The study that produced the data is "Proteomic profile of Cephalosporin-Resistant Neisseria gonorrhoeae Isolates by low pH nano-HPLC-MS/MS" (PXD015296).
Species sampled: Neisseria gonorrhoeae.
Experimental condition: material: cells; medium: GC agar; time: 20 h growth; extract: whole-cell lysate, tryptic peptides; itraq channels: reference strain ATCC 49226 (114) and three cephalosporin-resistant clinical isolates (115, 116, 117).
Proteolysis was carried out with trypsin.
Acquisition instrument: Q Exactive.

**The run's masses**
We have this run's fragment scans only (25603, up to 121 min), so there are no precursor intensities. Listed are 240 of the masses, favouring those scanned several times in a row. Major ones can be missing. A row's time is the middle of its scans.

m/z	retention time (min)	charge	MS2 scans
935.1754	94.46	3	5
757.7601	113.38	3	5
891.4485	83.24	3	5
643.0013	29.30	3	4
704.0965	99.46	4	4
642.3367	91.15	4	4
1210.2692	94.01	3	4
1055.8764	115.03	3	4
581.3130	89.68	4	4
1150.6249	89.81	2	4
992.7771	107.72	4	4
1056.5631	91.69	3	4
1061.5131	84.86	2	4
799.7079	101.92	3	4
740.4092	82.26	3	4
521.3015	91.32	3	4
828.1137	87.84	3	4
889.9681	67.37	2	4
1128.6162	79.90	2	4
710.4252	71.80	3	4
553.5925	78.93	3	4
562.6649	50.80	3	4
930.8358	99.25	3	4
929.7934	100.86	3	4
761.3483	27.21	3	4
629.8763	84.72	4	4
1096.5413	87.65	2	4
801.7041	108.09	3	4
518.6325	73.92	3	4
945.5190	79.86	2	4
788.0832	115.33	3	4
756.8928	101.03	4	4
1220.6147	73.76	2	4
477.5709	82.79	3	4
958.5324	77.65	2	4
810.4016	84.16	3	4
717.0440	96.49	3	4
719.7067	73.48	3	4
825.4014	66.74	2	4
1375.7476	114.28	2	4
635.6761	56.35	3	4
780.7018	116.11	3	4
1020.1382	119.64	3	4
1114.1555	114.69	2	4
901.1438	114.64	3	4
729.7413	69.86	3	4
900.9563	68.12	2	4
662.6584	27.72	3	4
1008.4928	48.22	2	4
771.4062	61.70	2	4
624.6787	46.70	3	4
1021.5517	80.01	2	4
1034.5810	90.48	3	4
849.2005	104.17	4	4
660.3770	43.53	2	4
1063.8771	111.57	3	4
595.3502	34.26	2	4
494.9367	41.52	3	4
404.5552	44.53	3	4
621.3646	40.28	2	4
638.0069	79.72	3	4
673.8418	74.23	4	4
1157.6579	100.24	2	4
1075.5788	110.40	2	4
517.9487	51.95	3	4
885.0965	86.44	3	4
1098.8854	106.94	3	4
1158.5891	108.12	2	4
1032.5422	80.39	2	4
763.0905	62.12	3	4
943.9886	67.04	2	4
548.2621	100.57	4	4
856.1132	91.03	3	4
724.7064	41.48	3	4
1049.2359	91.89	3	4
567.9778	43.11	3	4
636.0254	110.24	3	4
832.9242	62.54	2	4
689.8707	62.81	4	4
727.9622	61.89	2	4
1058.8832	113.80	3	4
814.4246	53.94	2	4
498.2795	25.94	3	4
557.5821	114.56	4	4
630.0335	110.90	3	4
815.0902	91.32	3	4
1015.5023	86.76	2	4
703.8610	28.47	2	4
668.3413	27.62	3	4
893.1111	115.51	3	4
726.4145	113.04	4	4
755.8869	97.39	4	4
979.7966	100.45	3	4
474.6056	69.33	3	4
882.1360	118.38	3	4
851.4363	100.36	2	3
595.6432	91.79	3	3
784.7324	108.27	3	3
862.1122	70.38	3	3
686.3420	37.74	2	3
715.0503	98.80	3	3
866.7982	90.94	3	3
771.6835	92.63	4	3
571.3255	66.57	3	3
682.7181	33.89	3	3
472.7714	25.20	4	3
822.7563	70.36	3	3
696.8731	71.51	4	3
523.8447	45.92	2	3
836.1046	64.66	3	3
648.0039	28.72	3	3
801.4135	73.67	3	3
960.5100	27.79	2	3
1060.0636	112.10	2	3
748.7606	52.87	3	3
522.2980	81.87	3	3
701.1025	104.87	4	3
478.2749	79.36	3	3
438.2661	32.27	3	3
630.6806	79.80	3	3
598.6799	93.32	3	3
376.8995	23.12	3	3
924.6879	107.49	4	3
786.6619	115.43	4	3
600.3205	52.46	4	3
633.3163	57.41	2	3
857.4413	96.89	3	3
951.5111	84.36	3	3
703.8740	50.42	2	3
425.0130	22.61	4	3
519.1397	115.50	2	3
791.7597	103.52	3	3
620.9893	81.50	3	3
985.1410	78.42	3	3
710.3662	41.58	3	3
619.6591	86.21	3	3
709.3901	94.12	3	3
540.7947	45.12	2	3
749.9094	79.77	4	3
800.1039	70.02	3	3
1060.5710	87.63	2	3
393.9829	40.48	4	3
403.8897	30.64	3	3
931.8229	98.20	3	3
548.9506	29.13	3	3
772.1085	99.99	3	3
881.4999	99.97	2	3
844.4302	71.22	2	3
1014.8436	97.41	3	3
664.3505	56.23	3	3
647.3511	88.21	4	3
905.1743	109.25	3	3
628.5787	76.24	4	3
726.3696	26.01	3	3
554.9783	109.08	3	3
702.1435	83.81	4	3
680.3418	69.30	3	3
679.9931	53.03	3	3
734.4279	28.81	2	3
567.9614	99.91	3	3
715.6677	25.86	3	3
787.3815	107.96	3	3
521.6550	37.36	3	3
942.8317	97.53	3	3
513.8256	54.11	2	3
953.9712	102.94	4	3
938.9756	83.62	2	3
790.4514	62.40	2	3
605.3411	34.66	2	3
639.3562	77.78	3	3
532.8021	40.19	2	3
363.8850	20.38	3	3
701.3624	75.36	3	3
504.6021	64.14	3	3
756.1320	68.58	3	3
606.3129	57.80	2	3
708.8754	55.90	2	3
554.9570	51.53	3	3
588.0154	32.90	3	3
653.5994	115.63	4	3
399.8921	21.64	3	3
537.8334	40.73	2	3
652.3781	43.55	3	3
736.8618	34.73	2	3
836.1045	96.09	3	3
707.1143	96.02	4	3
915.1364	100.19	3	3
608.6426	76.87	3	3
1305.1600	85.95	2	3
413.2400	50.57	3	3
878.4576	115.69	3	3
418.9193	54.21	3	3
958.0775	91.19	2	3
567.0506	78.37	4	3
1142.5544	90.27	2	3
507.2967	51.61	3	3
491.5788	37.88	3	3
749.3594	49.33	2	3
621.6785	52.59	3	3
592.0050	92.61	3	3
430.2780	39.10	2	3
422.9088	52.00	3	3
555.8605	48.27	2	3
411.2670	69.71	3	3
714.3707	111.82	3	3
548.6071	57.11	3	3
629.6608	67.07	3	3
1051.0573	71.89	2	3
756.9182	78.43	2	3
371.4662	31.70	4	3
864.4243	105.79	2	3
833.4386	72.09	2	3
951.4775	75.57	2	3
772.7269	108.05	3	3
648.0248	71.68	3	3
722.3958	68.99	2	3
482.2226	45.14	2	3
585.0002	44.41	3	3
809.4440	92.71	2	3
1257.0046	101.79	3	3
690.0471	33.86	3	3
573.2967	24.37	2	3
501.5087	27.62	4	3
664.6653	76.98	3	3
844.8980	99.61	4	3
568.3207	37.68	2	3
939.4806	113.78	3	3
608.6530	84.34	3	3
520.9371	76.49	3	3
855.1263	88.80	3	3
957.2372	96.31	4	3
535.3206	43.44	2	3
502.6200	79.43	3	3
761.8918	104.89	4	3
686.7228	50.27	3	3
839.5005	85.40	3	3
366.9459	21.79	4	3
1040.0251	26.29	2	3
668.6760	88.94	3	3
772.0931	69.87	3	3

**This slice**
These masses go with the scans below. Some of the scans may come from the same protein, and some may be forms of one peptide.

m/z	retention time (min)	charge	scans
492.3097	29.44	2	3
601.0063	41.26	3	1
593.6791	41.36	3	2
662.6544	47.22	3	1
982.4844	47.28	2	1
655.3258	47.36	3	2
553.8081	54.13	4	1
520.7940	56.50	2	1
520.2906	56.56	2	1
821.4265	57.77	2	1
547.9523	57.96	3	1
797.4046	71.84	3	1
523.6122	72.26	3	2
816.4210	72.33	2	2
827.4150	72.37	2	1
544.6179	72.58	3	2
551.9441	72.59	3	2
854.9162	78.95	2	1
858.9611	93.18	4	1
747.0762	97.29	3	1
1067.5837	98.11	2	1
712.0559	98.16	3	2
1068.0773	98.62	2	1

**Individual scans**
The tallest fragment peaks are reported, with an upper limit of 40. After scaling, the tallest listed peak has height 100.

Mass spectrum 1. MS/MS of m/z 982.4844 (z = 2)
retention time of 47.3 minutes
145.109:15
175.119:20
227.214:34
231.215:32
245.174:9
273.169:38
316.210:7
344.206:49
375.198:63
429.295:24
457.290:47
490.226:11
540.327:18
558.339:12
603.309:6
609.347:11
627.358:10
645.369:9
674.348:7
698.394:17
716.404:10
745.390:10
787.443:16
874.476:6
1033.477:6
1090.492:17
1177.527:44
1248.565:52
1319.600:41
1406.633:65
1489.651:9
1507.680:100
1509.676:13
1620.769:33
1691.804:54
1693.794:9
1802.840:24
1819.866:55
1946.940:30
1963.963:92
Peak annotations:
y1 +R 175.119
y3 +AE 375.198
y4 +D 490.226
y5 +L 603.309
y6 +A 674.348
y7 +A 745.390
y9 +C(+57.02)Q 1033.477
y10 +G 1090.492
y11 +S 1177.527
y12 +A 1248.565
y13 +A 1319.600
y14 +S 1406.633
y15 +T 1507.680
y16 +I 1620.769
y17 +A 1691.804
b1 +(+144.10)-Q 273.169
b2 +A 344.206
b3 +I 457.290
b4 +T 558.339
b5 +S 645.369
b6 +A 716.404
b7 +A 787.443
b8 +S 874.476
b4-H2O 540.327
b5-H2O 627.358
b6-H2O 698.394
a1 245.174
a2 316.210
a3 429.295
p 1963.963
whole tag 145.109
Candidates:
  (+144.10)-QAITSAASGC(+57.02)QAALDAER | very strong, 99%
Protein: Thioredoxin reductase (trxB, A0A1D3HW00)

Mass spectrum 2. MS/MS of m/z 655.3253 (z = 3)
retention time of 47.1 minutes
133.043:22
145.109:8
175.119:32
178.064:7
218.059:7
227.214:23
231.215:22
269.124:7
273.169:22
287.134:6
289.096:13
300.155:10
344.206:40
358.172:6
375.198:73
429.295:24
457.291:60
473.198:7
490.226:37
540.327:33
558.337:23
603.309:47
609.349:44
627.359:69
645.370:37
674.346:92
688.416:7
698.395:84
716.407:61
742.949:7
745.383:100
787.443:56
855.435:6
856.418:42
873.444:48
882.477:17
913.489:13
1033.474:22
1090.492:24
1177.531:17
Same neutral mass as scan 1, in a different charge state and at about the same time. Recurring here: scan 1's y3, y4, y5, y6, y7, y9, y10 and y11.
Peak annotations:
y1 +R 175.119
y3 +AE 375.198
y4 +D 490.226
y5 +L 603.309
y6 +A 674.346
y7 +A 745.383
y8 +Q 873.444
y9 +C(+57.02) 1033.474
y10 +G 1090.492
y11 +S 1177.531
b1 +(+144.10)-Q 273.169
b2 +A 344.206
b3 +I 457.291
b4 +T 558.337
b5 +S 645.370
b6 +A 716.407
b7 +A 787.443
y2-NH3 287.134
y3-NH3 358.172
y4-NH3 473.198
y8-H2O 855.435
y8-NH3 856.418
b4-H2O 540.327
b5-H2O 627.359
b6-H2O 698.395
b9-H2O 913.489
a3 429.295
a6 688.416
GC(+57.02) internal 218.059
C(+57.02)Q internal 289.096
ALD internal 300.155
immonium C(cam) 133.043
whole tag 145.109
Candidates:
  (+144.10)-QAITSAASGC(+57.02)QAALDAER | very strong, 99%
Protein: Thioredoxin reductase (trxB, A0A1D3HW00)

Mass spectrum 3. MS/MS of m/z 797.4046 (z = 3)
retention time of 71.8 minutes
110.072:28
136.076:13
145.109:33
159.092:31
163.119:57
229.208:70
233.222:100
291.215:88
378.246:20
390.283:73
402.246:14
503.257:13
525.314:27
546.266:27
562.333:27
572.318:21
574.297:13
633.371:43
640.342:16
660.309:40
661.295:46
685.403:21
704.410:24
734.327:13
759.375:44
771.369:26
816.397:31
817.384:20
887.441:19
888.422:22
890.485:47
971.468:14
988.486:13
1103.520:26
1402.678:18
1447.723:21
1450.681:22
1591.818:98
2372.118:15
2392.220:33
Peak annotations:
y1 +K(+144.10) 291.215
y2 +V 390.283
y4 +GD 562.333
y5 +A 633.371
y6 +A 704.410
y7 +W 890.485
b5 546.266
b6 +N 660.309
b7 +V 759.375
b8 +G 816.397
b9 +A 887.441
b10 +T 988.486
b10-NH3 971.468
immonium W 159.092
whole tag 145.109
Candidates:
  (+144.10)-GGTADNVGATNIEGVWAAGDVK(+144.10) | strong, 90%
Protein: Thioredoxin reductase (trxB, A0A1D3HW00)

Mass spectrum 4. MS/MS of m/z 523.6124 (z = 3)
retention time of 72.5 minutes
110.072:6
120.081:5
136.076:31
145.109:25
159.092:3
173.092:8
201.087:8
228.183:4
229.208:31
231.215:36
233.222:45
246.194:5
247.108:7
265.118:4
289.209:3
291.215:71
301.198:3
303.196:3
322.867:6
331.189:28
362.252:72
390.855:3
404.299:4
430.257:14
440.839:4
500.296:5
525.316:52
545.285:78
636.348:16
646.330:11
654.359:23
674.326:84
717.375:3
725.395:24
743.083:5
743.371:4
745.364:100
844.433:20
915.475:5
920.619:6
Peak annotations:
y1 +K(+144.10) 291.215
y2 +A 362.252
y3 +Y 525.316
y4 +E 654.359
y5 +A 725.395
b1 +(+144.10)-W 331.189
b2 +V 430.257
b3 +D 545.285
b4 +E 674.326
b5 +A 745.364
b6 +V 844.433
b7 +A 915.475
y4-H2O 636.348
a1 303.196
a4 646.330
EA-CO internal 173.092
EA internal 201.087
immonium Y 136.076
immonium W 159.092
whole tag 145.109
Candidates:
  (+144.10)-WVDEAVAEYAK(+144.10) | very strong, 99%
Protein: Multifunctional fusion protein (rlmH, A0A378W3M5)

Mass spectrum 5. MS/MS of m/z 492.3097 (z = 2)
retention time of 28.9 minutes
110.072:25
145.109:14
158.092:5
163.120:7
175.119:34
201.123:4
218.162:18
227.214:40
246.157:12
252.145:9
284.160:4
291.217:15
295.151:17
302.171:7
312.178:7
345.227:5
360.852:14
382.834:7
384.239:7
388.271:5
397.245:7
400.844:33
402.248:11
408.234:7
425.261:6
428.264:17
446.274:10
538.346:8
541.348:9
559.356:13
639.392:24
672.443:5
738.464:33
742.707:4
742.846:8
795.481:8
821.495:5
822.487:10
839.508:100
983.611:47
Peak annotations:
y1 +R 175.119
y2 +H 312.178
y3 +I 425.261
y4 +L 538.346
y5 +T 639.392
y6 +V 738.464
b1 +(+144.10)-T 246.157
b2 +V 345.227
b3 +T 446.274
b4 +L 559.356
b5 +I 672.443
y1-NH3 158.092
y2-NH3 295.151
y3-NH3 408.234
b3-H2O 428.264
b4-H2O 541.348
a1 218.162
p 983.611
VT internal 201.123
immonium H 110.072
whole tag 145.109
Candidates:
  (+144.10)-TVTLIHR | very strong, 99%
Protein: Thioredoxin reductase (trxB, A0A1D3HW00)

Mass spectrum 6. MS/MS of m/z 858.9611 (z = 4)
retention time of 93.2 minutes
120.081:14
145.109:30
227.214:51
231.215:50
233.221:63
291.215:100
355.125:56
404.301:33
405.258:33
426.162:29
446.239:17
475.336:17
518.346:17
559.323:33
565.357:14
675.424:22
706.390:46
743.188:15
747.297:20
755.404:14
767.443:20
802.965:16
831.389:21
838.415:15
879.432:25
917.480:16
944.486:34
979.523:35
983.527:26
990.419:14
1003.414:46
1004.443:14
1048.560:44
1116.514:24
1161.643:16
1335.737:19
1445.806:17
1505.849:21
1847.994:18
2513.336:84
Peak annotations:
y1 +K(+144.10) 291.215
y5 767.443
y7 +PN(+0.98) 979.523
y10 +GHK(+144.10) 1445.806
b6 747.297
b8 +QQ 1003.414
b9 +I 1116.514
immonium F 120.081
whole tag 145.109
Candidates:
  (+144.10)-NNDGSDQQIAVSGIFIAIGHK(+144.10)PN(+0.98)TDIFK(+144.10) | strong, 85%
Protein: Thioredoxin reductase (trxB, A0A1D3HW00)

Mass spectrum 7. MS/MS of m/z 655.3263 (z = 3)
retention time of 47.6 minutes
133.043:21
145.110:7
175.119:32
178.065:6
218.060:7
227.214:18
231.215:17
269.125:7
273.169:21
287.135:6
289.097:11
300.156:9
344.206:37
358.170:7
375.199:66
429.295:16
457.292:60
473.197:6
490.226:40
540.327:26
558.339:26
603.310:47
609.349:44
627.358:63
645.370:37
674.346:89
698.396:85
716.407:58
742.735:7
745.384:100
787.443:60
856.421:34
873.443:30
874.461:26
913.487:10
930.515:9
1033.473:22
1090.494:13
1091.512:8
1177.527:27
Same neutral mass as scan 1, in a different charge state and at about the same time. Recurring here: scan 1's y3, y4, y5, y6, y7, y9, y10 and y11.
Peak annotations:
y1 +R 175.119
y3 +AE 375.199
y4 +D 490.226
y5 +L 603.310
y6 +A 674.346
y7 +A 745.384
y8 +Q 873.443
y9 +C(+57.02) 1033.473
y10 +G 1090.494
y11 +S 1177.527
b1 +(+144.10)-Q 273.169
b2 +A 344.206
b3 +I 457.292
b4 +T 558.339
b5 +S 645.370
b6 +A 716.407
b7 +A 787.443
y2-NH3 287.135
y3-NH3 358.170
y4-NH3 473.197
y8-NH3 856.421
b4-H2O 540.327
b5-H2O 627.358
b6-H2O 698.396
b9-H2O 913.487
a3 429.295
GC(+57.02) internal 218.060
C(+57.02)Q internal 289.097
ALD internal 300.156
immonium C(cam) 133.043
whole tag 145.110
Candidates:
  (+144.10)-QAITSAASGC(+57.02)QAALDAER | very strong, 99%
Protein: Thioredoxin reductase (trxB, A0A1D3HW00)

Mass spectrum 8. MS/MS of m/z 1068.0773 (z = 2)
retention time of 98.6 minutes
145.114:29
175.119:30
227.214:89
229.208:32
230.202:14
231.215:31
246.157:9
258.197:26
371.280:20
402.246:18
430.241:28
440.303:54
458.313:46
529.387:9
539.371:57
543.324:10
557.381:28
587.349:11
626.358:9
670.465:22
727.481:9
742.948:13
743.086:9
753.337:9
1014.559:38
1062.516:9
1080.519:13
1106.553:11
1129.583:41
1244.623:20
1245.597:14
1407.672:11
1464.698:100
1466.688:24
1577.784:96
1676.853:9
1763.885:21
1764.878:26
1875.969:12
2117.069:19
Peak annotations:
y1 +R 175.119
y5 587.349
y9 1014.559
y10 +D 1129.583
y11 +D 1244.623
y12 +Y 1407.672
y13 +G 1464.698
y14 +L 1577.784
y15 +V 1676.853
y16 +S 1763.885
b1 +(+144.10)-L 258.197
b2 +L 371.280
b3 +S 458.313
b4 +V 557.381
b5 +L 670.465
b6 +G 727.481
b3-H2O 440.303
b4-H2O 539.371
a1 230.202
a4 529.387
y16 isotope 1764.878
Candidates:
  (+144.10)-LLSVLGYDDEQAVAIVER selected as M+1 | very strong, 99%
Protein: Phage associated protein (WHOF_01892C, A0AB74EHU5)

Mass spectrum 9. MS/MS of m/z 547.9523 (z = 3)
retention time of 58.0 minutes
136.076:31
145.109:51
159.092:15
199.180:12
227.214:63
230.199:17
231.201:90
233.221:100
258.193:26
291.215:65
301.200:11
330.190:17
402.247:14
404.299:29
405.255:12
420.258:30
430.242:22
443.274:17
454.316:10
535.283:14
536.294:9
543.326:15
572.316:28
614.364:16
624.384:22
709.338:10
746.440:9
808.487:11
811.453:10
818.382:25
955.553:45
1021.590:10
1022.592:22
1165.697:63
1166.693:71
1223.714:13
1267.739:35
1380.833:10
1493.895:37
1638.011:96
Peak annotations:
y1 +K(+144.10) 291.215
y2 +L 404.299
y4 +GY 624.384
b2 +(+144.10)-GQ 330.190
b3 +L 443.274
b4 +E 572.316
b6 +MD 818.382
immonium Y 136.076
whole tag 145.109
Candidates:
  (+144.10)-GQLEMDEAGYLK(+144.10) | very strong, 99%
Protein: Thioredoxin reductase (trxB, A0A1D3HW00)

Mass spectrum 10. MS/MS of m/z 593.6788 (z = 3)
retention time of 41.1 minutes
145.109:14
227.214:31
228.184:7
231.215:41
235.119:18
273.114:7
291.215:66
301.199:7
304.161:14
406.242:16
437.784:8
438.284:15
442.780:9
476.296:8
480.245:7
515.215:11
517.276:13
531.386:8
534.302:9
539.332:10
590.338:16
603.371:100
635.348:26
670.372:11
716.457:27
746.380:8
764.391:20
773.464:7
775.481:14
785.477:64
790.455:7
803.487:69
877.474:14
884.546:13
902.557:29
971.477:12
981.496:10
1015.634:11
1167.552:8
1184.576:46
Peak annotations:
y1 +K(+144.10) 291.215
y2 +D 406.242
y3 +Q 534.302
y4 +T 635.348
y5 +E 764.391
y6 +L 877.474
b3 +(+144.10)-AK(+144.10)D 603.371
b4 +I 716.457
b5 +S 803.487
b6 +V 902.557
b7 +L 1015.634
y3-NH3 517.276
y5-H2O 746.380
b5-H2O 785.477
b6-H2O 884.546
b6-H2O++ 442.780
whole tag 145.109
Candidates:
  (+144.10)-AK(+144.10)DISVLETQDK(+144.10) | very strong, 99%
Protein: Multifunctional fusion protein (rlmH, A0A378W3M5)

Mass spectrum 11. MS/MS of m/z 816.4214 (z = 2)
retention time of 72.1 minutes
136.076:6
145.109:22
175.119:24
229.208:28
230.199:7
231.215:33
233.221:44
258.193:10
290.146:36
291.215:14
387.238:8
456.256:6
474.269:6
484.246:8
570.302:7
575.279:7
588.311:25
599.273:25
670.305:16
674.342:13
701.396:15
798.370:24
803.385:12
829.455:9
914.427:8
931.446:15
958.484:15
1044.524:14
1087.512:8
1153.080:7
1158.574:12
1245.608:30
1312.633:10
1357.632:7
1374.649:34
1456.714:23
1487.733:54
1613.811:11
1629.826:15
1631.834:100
Peak annotations:
y1 +R 175.119
y2 +D 290.146
y5 +LGD 575.279
y6 +V 674.342
y7 +E 803.385
y8 +Q 931.446
y9 +L 1044.524
y10 +N 1158.574
y11 +S 1245.608
y12 +E 1374.649
b1 +(+144.10)-L 258.193
b2 +E 387.238
b3 +S 474.269
b4 +N 588.311
b5 +L 701.396
b6 +Q 829.455
y8-NH3 914.427
y12-NH3 1357.632
b3-H2O 456.256
b4-H2O 570.302
a1 230.199
p 1631.834
whole tag 145.109
Candidates:
  (+144.10)-LESNLQEVLGDDR | very strong, 99%
Protein: Thioredoxin reductase (trxB, A0A1D3HW00)

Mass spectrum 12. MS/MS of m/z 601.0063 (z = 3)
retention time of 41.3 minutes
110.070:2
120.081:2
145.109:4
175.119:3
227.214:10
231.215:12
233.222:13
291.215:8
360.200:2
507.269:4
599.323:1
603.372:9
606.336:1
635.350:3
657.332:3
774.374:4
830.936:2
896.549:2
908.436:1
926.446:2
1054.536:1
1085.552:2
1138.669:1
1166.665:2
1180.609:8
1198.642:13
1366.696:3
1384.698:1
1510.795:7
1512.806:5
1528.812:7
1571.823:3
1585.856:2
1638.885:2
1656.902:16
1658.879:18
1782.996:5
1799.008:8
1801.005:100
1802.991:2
Relative to scan 10, the neutral mass is about 21.98 Da heavier. Recurring here: that scan's b3, y1 and y4.
Peak annotations:
y1 +K(+144.10) 291.215
y4 +TQD 635.350
y8 1085.552
y9 +I 1198.642
y10++ +D 657.332
y11 +K(+144.10) 1585.856
b3 +(+144.10)-AK(+144.10)D 603.372
b8 1166.665
b11 +TQD 1510.795
a8 1138.669
p 1801.005
whole tag 145.109
Candidates:
  (+144.10)-AK(+144.10)DISVLETQDK(+144.10) plus a sodium ion in place of a proton (+21.982 Da), site not determined | strong, 90%
Protein: Multifunctional fusion protein (rlmH, A0A378W3M5)

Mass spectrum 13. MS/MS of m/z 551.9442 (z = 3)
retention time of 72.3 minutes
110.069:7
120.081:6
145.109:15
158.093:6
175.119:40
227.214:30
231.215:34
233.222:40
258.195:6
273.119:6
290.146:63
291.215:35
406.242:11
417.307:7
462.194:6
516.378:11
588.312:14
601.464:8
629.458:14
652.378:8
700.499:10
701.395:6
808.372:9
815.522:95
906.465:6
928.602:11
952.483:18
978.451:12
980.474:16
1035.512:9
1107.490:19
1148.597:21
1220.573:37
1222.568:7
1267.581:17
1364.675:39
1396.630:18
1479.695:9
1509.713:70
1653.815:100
Against scan 11, this peptide measures about 21.98 Da heavier. Shared peaks include that scan's b1, b4, b5, y1 and y2. Moved by the same mass: scan 11's y11 to 1267.581, y12 to 1396.630.
Peak annotations:
y1 +R 175.119
y2 +D 290.146
y4 +GD 462.194
y11 1267.581
y12 +E 1396.630
b1 +(+144.10)-L 258.195
b4 +ESN 588.312
b5 +L 701.395
b7 +QE(+21.98) 980.474
b11 1364.675
b12 +D 1479.695
y1-NH3 158.093
y2-NH3 273.119
a7 952.483
p 1653.815
whole tag 145.109
Candidates:
  (+144.10)-LESNLQEVLGDDR with a sodium ion in place of a proton (+21.982 Da); the site is not settled | strong, 90%
Protein: Thioredoxin reductase (trxB, A0A1D3HW00)

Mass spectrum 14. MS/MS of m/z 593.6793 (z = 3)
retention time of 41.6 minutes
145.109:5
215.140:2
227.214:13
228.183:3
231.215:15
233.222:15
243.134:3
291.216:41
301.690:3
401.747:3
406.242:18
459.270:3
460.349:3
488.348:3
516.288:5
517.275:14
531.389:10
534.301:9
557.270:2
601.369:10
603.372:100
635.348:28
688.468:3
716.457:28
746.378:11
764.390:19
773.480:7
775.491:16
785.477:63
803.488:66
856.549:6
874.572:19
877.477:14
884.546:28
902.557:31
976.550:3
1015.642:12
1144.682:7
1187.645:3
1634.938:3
Same precursor as scan 10. Shared peaks include that scan's b6, b7, y1, y2, y3, y4, y5 and y6.
Peak annotations:
y1 +K(+144.10) 291.216
y2 +D 406.242
y3 +Q 534.301
y4 +T 635.348
y5 +E 764.390
y6 +L 877.477
y7 +V 976.550
b2 +(+144.10)-AK(+144.10) 488.348
b3 +D 603.372
b4 +I 716.457
b5 +S 803.488
b6 +V 902.557
b7 +L 1015.642
b8 +E 1144.682
y3-H2O 516.288
y3-NH3 517.275
y5-H2O 746.378
b5-H2O 785.477
b6-H2O 884.546
a2 460.349
a5 775.491
LE-CO internal 215.140
LE internal 243.134
whole tag 145.109
Candidates:
  (+144.10)-AK(+144.10)DISVLETQDK(+144.10) | very strong, 99%
Protein: Multifunctional fusion protein (rlmH, A0A378W3M5)

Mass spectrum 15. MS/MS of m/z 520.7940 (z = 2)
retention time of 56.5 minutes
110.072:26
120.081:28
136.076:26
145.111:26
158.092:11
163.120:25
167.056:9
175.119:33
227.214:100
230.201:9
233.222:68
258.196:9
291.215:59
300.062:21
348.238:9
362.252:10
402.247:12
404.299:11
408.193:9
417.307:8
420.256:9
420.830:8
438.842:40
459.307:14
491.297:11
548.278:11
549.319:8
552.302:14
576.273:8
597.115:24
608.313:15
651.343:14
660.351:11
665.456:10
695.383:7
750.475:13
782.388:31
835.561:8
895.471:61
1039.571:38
Peak annotations:
y1 +R 175.119
y5 651.343
y6 +M 782.388
b1 +(+144.10)-L 258.196
b3 +MY 552.302
y1-NH3 158.092
a1 230.201
p 1039.571
immonium Y 136.076
whole tag 145.111
Candidates:
  (+144.10)-LMYLAER selected as M+1 | very strong, 98%
Protein: Phage associated protein (WHOF_01892C, A0AB74EHU5)

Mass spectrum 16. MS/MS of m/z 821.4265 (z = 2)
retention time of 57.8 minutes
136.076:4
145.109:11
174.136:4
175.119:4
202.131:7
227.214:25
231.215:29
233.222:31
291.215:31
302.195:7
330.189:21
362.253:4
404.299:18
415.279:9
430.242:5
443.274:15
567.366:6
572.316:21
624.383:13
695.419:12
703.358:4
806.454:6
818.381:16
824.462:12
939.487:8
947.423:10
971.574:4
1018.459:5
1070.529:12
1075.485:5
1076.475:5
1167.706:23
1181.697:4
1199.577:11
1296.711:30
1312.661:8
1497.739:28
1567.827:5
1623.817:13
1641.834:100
Same neutral mass as scan 9, in a different charge state and at about the same time. Recurring here: that scan's b2, b3, b4, b6, y1, y2 and y4.
Peak annotations:
y1 +K(+144.10) 291.215
y2 +L 404.299
y3 +Y 567.366
y4 +G 624.383
y5 +A 695.419
y6 +E 824.462
y7 +D 939.487
y8 +M 1070.529
y9 +E 1199.577
y10 +L 1312.661
b1 +(+144.10)-G 202.131
b2 +Q 330.189
b3 +L 443.274
b4 +E 572.316
b5 +M 703.358
b6 +D 818.381
b7 +E 947.423
b8 +A 1018.459
b9 +G 1075.485
y6-H2O 806.454
a1 174.136
a2 302.195
a3 415.279
p 1641.834
immonium Y 136.076
whole tag 145.109
Candidates:
  (+144.10)-GQLEMDEAGYLK(+144.10) | very strong, 99%
Protein: Thioredoxin reductase (trxB, A0A1D3HW00)

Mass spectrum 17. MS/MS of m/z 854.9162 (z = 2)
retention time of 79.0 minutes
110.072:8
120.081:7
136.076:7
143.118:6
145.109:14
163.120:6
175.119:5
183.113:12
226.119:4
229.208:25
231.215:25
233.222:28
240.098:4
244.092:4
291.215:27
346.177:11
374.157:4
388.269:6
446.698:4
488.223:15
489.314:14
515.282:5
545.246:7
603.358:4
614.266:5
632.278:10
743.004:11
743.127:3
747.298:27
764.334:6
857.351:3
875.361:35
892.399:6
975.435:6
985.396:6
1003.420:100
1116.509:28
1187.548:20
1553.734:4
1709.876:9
Against scan 6, this peptide measures about 1724.00 Da lighter. Shared peaks include that scan's b6, b8 and b9.
Peak annotations:
b3 +(+144.10)-NND 488.223
b4 +G 545.246
b5 +S 632.278
b6 +D 747.298
b7 +Q 875.361
b8 +Q 1003.420
b9 +I 1116.509
b10 +A 1187.548
b5-H2O 614.266
b7-H2O 857.351
b8-H2O 985.396
DQ internal 244.092
immonium F 120.081
whole tag 145.109
Candidates:
  (+144.10)-NNDGSDQQIAVSGIF | very strong, 99%
Protein: Thioredoxin reductase (trxB, A0A1D3HW00)

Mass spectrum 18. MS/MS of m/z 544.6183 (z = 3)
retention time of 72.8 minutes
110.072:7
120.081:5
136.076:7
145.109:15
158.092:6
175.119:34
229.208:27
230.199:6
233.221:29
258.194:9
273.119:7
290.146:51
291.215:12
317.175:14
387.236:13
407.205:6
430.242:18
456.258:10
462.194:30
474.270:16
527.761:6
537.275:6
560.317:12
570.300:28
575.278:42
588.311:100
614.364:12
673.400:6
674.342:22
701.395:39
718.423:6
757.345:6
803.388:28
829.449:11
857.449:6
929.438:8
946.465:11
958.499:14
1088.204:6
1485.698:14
Same neutral mass as scan 11, in a different charge state. Shared peaks include scan 11's b4, b5, b6, y1, y2, y5, y6 and y7.
Peak annotations:
y1 +R 175.119
y2 +D 290.146
y4 +GD 462.194
y5 +L 575.278
y6 +V 674.342
y7 +E 803.388
b1 +(+144.10)-L 258.194
b2 +E 387.236
b3 +S 474.270
b4 +N 588.311
b5 +L 701.395
b6 +Q 829.449
b7 +E 958.499
y1-NH3 158.092
y2-NH3 273.119
b3-H2O 456.258
b4-H2O 570.300
a1 230.199
a4 560.317
a5 673.400
whole tag 145.109
Candidates:
  (+144.10)-LESNLQEVLGDDR | very strong, 99%
Protein: Thioredoxin reductase (trxB, A0A1D3HW00)

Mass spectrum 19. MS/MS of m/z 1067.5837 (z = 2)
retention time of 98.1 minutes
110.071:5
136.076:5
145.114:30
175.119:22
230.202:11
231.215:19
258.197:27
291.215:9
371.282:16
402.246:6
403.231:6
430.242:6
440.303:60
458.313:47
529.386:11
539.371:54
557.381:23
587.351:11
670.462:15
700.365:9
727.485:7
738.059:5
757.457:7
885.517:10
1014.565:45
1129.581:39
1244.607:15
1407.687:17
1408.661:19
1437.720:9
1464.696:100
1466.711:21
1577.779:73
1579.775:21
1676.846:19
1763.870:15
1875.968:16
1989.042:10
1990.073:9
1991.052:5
Peak annotations:
y1 +R 175.119
y3 +VE 403.231
y5 +AI 587.351
y7 +AV 757.457
y8 +Q 885.517
y9 +E 1014.565
y10 +D 1129.581
y11 +D 1244.607
y12 +Y 1407.687
y13 +G 1464.696
y14 +L 1577.779
y15 +V 1676.846
y16 +S 1763.870
b1 +(+144.10)-L 258.197
b2 +L 371.282
b3 +S 458.313
b4 +V 557.381
b5 +L 670.462
b6 +G 727.485
b3-H2O 440.303
b4-H2O 539.371
a1 230.202
a4 529.386
immonium Y 136.076
Candidates:
  (+144.10)-LLSVLGYDDEQAVAIVER | very strong, 99%
Protein: Phage associated protein (WHOF_01892C, A0AB74EHU5)

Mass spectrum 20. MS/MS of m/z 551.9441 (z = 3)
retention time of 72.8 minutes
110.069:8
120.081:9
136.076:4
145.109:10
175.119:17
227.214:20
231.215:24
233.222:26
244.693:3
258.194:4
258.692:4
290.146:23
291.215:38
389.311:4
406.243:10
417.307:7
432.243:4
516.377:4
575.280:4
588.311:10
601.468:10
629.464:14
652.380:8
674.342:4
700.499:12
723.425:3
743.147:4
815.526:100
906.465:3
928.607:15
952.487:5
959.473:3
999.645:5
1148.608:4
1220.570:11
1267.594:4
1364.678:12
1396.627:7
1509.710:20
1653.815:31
Same precursor as scan 13. Recurring here: that scan's b1, b4, b11, y1, y2, y11 and y12.
Peak annotations:
y1 +R 175.119
y2 +D 290.146
y5 +LGD 575.280
y6 +V 674.342
y11 1267.594
y12 +E 1396.627
b1 +(+144.10)-L 258.194
b4 +ESN 588.311
b11 1364.678
p 1653.815
whole tag 145.109
Candidates:
  (+144.10)-LESNLQEVLGDDR, carrying a sodium ion in place of a proton (+21.982 Da) at an undetermined site | strong, 90%
Protein: Thioredoxin reductase (trxB, A0A1D3HW00)

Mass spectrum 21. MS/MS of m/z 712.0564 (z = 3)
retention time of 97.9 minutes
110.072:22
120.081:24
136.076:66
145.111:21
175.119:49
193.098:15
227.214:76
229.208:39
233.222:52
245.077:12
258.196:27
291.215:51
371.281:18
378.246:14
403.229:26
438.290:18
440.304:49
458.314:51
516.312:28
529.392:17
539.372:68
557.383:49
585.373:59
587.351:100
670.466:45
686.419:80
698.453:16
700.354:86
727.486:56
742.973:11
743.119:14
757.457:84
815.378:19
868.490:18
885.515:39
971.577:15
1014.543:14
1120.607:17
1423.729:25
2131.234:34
Same neutral mass as scan 19, in a different charge state and at about the same time. The peaks in common include that scan's b5, b6, y1, y3, y5, y7, y8 and y9.
Peak annotations:
y1 +R 175.119
y3 +VE 403.229
y4 +I 516.312
y5 +A 587.351
y6 +V 686.419
y7 +A 757.457
y8 +Q 885.515
y9 +E 1014.543
b1 +(+144.10)-L 258.196
b2 +L 371.281
b3 +S 458.314
b4 +V 557.383
b5 +L 670.466
b6 +G 727.486
b9 +YDD 1120.607
y8-NH3 868.490
b3-H2O 440.304
b4-H2O 539.372
DE internal 245.077
immonium Y 136.076
whole tag 145.111
Candidates:
  (+144.10)-LLSVLGYDDEQAVAIVER | very strong, 99%
Protein: Phage associated protein (WHOF_01892C, A0AB74EHU5)

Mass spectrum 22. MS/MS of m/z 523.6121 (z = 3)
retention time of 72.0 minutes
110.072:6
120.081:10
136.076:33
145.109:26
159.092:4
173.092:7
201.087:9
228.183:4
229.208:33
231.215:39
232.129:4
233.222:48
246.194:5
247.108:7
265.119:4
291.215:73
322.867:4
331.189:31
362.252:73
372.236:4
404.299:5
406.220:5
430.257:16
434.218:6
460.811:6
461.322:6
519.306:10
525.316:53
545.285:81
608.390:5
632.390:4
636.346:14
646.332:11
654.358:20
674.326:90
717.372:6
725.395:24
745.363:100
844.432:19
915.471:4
Same precursor as scan 4. Shared peaks include that scan's b5, b6, b7, y1, y2, y3, y4 and y5.
Peak annotations:
y1 +K(+144.10) 291.215
y2 +A 362.252
y3 +Y 525.316
y4 +E 654.358
y5 +A 725.395
b1 +(+144.10)-W 331.189
b2 +V 430.257
b3 +D 545.285
b4 +E 674.326
b5 +A 745.363
b6 +V 844.432
b7 +A 915.471
y4-H2O 636.346
a4 646.332
a5 717.372
EA-CO internal 173.092
EA internal 201.087
immonium Y 136.076
immonium W 159.092
whole tag 145.109
Candidates:
  (+144.10)-WVDEAVAEYAK(+144.10) | very strong, 99%
Protein: Multifunctional fusion protein (rlmH, A0A378W3M5)

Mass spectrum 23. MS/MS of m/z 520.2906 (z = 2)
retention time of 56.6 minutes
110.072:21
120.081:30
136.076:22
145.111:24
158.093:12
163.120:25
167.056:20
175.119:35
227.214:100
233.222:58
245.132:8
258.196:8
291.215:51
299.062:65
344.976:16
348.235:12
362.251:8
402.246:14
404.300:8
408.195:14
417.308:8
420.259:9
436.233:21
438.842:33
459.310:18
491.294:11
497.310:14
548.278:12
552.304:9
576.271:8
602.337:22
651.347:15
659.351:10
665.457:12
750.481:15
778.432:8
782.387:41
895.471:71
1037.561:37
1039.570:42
Peak annotations:
y1 +R 175.119
y5 651.347
y6 +M 782.387
b1 +(+144.10)-L 258.196
b3 +MY 552.304
y1-NH3 158.093
p 1039.570
immonium Y 136.076
whole tag 145.111
Candidates:
  (+144.10)-LMYLAER | strong, 90%
Protein: Phage associated protein (WHOF_01892C, A0AB74EHU5)

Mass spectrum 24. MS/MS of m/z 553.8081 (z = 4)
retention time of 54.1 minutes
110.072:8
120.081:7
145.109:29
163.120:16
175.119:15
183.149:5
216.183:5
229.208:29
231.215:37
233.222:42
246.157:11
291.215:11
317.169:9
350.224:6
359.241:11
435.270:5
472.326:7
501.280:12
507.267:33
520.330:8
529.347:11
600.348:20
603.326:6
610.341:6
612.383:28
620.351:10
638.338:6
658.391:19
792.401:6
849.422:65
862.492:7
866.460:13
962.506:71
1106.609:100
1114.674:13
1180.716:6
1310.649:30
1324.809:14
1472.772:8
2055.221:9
Peak annotations: none
Candidates: no peptide assigned

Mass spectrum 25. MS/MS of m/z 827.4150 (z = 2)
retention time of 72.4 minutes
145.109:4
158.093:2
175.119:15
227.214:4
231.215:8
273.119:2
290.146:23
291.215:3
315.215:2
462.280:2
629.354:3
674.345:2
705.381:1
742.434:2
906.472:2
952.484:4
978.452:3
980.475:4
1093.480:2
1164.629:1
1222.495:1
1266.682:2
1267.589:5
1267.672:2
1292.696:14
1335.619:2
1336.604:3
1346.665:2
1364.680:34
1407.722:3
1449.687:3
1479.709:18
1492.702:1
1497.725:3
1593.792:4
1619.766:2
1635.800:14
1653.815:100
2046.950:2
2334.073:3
Peak annotations:
y1 +R 175.119
y2 +D 290.146
y6 674.345
b7 980.475
b11 1364.680
b12 +D 1479.709
y1-NH3 158.093
y2-NH3 273.119
b11-H2O 1346.665
a7 952.484
p 1653.815
whole tag 145.109
Candidates:
  (+144.10)-LESNLQEVLGDDR with a sodium ion in place of a proton (+21.982 Da) (unlocalised) | very weak, 35%
Protein: Thioredoxin reductase (trxB, A0A1D3HW00), if the peptide is right

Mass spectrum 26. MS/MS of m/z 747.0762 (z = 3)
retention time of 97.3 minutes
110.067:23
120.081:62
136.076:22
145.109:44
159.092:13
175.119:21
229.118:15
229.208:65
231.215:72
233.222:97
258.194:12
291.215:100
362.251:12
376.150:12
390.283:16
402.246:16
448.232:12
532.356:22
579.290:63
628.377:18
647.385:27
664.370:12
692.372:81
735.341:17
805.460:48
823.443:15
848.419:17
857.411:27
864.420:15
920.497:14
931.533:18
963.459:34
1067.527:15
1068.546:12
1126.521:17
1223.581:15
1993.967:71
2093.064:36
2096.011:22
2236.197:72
Peak annotations:
y1 +K(+144.10) 291.215
y3 +LQ 532.356
y4 +D 647.385
y7 +NAV 931.533
b4 579.290
b5 +I 692.372
b6 +I 805.460
y2-NH3 402.246
immonium F 120.081
whole tag 145.109
Candidates:
  (+144.10)-FGTEIIFDQINAVDLQK(+144.10) | strong, 90%
Protein: Thioredoxin reductase (trxB, A0A1D3HW00)

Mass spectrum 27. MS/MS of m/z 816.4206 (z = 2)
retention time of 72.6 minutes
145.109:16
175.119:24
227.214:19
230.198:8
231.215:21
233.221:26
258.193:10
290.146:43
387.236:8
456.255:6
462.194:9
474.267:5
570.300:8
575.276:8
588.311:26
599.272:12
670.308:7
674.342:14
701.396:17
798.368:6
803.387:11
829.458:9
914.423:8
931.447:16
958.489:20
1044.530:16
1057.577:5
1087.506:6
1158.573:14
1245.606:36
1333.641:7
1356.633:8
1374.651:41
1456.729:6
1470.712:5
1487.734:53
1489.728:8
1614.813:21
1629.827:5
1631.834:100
The same precursor as scan 11. Shared peaks include that scan's y5, y6, y7, y8, y9, y10, y11 and y12.
Peak annotations:
y1 +R 175.119
y2 +D 290.146
y4 +GD 462.194
y5 +L 575.276
y6 +V 674.342
y7 +E 803.387
y8 +Q 931.447
y9 +L 1044.530
y10 +N 1158.573
y11 +S 1245.606
y12 +E 1374.651
b1 +(+144.10)-L 258.193
b2 +E 387.236
b3 +S 474.267
b4 +N 588.311
b5 +L 701.396
b6 +Q 829.458
b7 +E 958.489
y8-NH3 914.423
y12-H2O 1356.633
b3-H2O 456.255
b4-H2O 570.300
a1 230.198
p 1631.834
whole tag 145.109
Candidates:
  (+144.10)-LESNLQEVLGDDR | very strong, 99%
Protein: Thioredoxin reductase (trxB, A0A1D3HW00)

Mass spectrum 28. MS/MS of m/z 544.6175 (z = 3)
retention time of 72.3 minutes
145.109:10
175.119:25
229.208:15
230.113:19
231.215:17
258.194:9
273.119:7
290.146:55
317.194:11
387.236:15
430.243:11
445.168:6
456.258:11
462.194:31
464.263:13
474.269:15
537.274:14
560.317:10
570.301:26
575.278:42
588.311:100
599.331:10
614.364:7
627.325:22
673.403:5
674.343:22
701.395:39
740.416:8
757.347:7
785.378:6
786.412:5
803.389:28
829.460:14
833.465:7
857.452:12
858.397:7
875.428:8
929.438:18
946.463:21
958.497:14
The same precursor as scan 18. The peaks in common include that scan's b6, b7, y1, y2, y4, y5, y6 and y7.
Peak annotations:
y1 +R 175.119
y2 +D 290.146
y4 +GD 462.194
y5 +L 575.278
y6 +V 674.343
y7 +E 803.389
b1 +(+144.10)-L 258.194
b2 +E 387.236
b3 +S 474.269
b4 +N 588.311
b5 +L 701.395
b6 +Q 829.460
b7 +E 958.497
y2-NH3 273.119
y4-NH3 445.168
y7-H2O 785.378
b3-H2O 456.258
b4-H2O 570.301
a4 560.317
a5 673.403
whole tag 145.109
Candidates:
  (+144.10)-LESNLQEVLGDDR | very strong, 99%
Protein: Thioredoxin reductase (trxB, A0A1D3HW00)

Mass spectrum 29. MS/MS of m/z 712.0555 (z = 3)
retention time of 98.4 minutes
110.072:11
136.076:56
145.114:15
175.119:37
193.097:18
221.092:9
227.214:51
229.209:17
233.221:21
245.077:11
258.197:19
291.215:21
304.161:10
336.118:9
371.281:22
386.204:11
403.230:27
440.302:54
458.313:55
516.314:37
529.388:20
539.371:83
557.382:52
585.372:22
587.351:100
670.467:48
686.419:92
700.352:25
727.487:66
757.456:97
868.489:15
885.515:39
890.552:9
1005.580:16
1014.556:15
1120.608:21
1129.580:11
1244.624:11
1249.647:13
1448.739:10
The same precursor as scan 21. Recurring here: that scan's y1, y3, y4, y5, y6, y7, y8 and y9.
Peak annotations:
y1 +R 175.119
y2 +E 304.161
y3 +V 403.230
y4 +I 516.314
y5 +A 587.351
y6 +V 686.419
y7 +A 757.456
y8 +Q 885.515
y9 +E 1014.556
y10 +D 1129.580
y11 +D 1244.624
b1 +(+144.10)-L 258.197
b2 +L 371.281
b3 +S 458.313
b4 +V 557.382
b5 +L 670.467
b6 +G 727.487
b7 +Y 890.552
b8 +D 1005.580
b9 +D 1120.608
b10 +E 1249.647
b12 +QA 1448.739
y3-NH3 386.204
y8-NH3 868.489
b3-H2O 440.302
b4-H2O 539.371
a4 529.388
GY-CO internal 193.097
GY internal 221.092
DE internal 245.077
GYD internal 336.118
immonium Y 136.076
Candidates:
  (+144.10)-LLSVLGYDDEQAVAIVER | very strong, 99%
Protein: Phage associated protein (WHOF_01892C, A0AB74EHU5)

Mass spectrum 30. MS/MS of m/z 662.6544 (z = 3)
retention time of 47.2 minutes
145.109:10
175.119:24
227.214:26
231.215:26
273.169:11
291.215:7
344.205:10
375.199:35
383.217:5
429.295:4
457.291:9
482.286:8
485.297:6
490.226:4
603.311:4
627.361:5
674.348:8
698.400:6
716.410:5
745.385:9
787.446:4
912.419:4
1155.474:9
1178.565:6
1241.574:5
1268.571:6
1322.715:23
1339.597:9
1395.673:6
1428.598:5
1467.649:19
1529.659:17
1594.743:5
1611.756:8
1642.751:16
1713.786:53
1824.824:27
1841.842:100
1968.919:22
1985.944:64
Peak annotations: none
Candidates: no peptide assigned

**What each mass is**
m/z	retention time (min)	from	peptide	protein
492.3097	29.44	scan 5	(+144.10)-TVTLIHR	trxB
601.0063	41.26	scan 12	(+144.10)-AK(+144.10)DISVLETQDK(+144.10) + a sodium ion in place of a proton (+21.982 Da) (site open)	rlmH
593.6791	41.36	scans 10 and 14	(+144.10)-AK(+144.10)DISVLETQDK(+144.10)	rlmH
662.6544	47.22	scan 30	unknown	-
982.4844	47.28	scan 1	(+144.10)-QAITSAASGC(+57.02)QAALDAER	trxB
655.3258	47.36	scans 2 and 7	(+144.10)-QAITSAASGC(+57.02)QAALDAER	trxB
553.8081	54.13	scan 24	unknown	-
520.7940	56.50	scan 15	(+144.10)-LMYLAER selected as M+1	Phage associated protein (A0AB74EHU5)
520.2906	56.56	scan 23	(+144.10)-LMYLAER	Phage associated protein (A0AB74EHU5)
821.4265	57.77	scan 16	(+144.10)-GQLEMDEAGYLK(+144.10)	trxB
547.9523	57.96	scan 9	(+144.10)-GQLEMDEAGYLK(+144.10)	trxB
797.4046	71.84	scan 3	(+144.10)-GGTADNVGATNIEGVWAAGDVK(+144.10)	trxB
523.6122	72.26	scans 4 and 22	(+144.10)-WVDEAVAEYAK(+144.10)	rlmH
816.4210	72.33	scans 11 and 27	(+144.10)-LESNLQEVLGDDR	trxB
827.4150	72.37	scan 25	(+144.10)-LESNLQEVLGDDR and a sodium ion in place of a proton (+21.982 Da), position not fixed by the fragments (only a guess)	trxB, if the peptide is right
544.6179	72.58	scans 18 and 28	(+144.10)-LESNLQEVLGDDR	trxB
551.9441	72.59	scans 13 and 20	(+144.10)-LESNLQEVLGDDR, carrying a sodium ion in place of a proton (+21.982 Da) at an undetermined site	trxB
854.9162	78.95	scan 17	(+144.10)-NNDGSDQQIAVSGIF	trxB
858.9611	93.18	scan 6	(+144.10)-NNDGSDQQIAVSGIFIAIGHK(+144.10)PN(+0.98)TDIFK(+144.10)	trxB
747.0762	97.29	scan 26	(+144.10)-FGTEIIFDQINAVDLQK(+144.10)	trxB
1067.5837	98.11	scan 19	(+144.10)-LLSVLGYDDEQAVAIVER	Phage associated protein (A0AB74EHU5)
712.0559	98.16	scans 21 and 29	(+144.10)-LLSVLGYDDEQAVAIVER	Phage associated protein (A0AB74EHU5)
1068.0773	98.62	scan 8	(+144.10)-LLSVLGYDDEQAVAIVER selected as M+1	Phage associated protein (A0AB74EHU5)

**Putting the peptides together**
- Scans 1, 2, 3, 5, 6, 7, 9, 11, 13, 16, 17, 18, 20, 26, 27 and 28: 8 peptides of Thioredoxin reductase (trxB, A0A1D3HW00). These scans cover residues 74-90, 169-175, 202-214, 223-262, 265-286 and 292-309 of its 316 residues. Scan 25 may belong here too.
- Scans 4, 10, 12, 14 and 22: 2 peptides of Multifunctional fusion protein (rlmH, A0A378W3M5). These scans cover residues 25-36 and 161-171 of its 302 residues.
- Scans 8, 15, 19, 21, 23 and 29: 2 peptides of Phage associated protein (WHOF_01892C, A0AB74EHU5). These scans cover residues 58-64 and 186-203 of its 215 residues.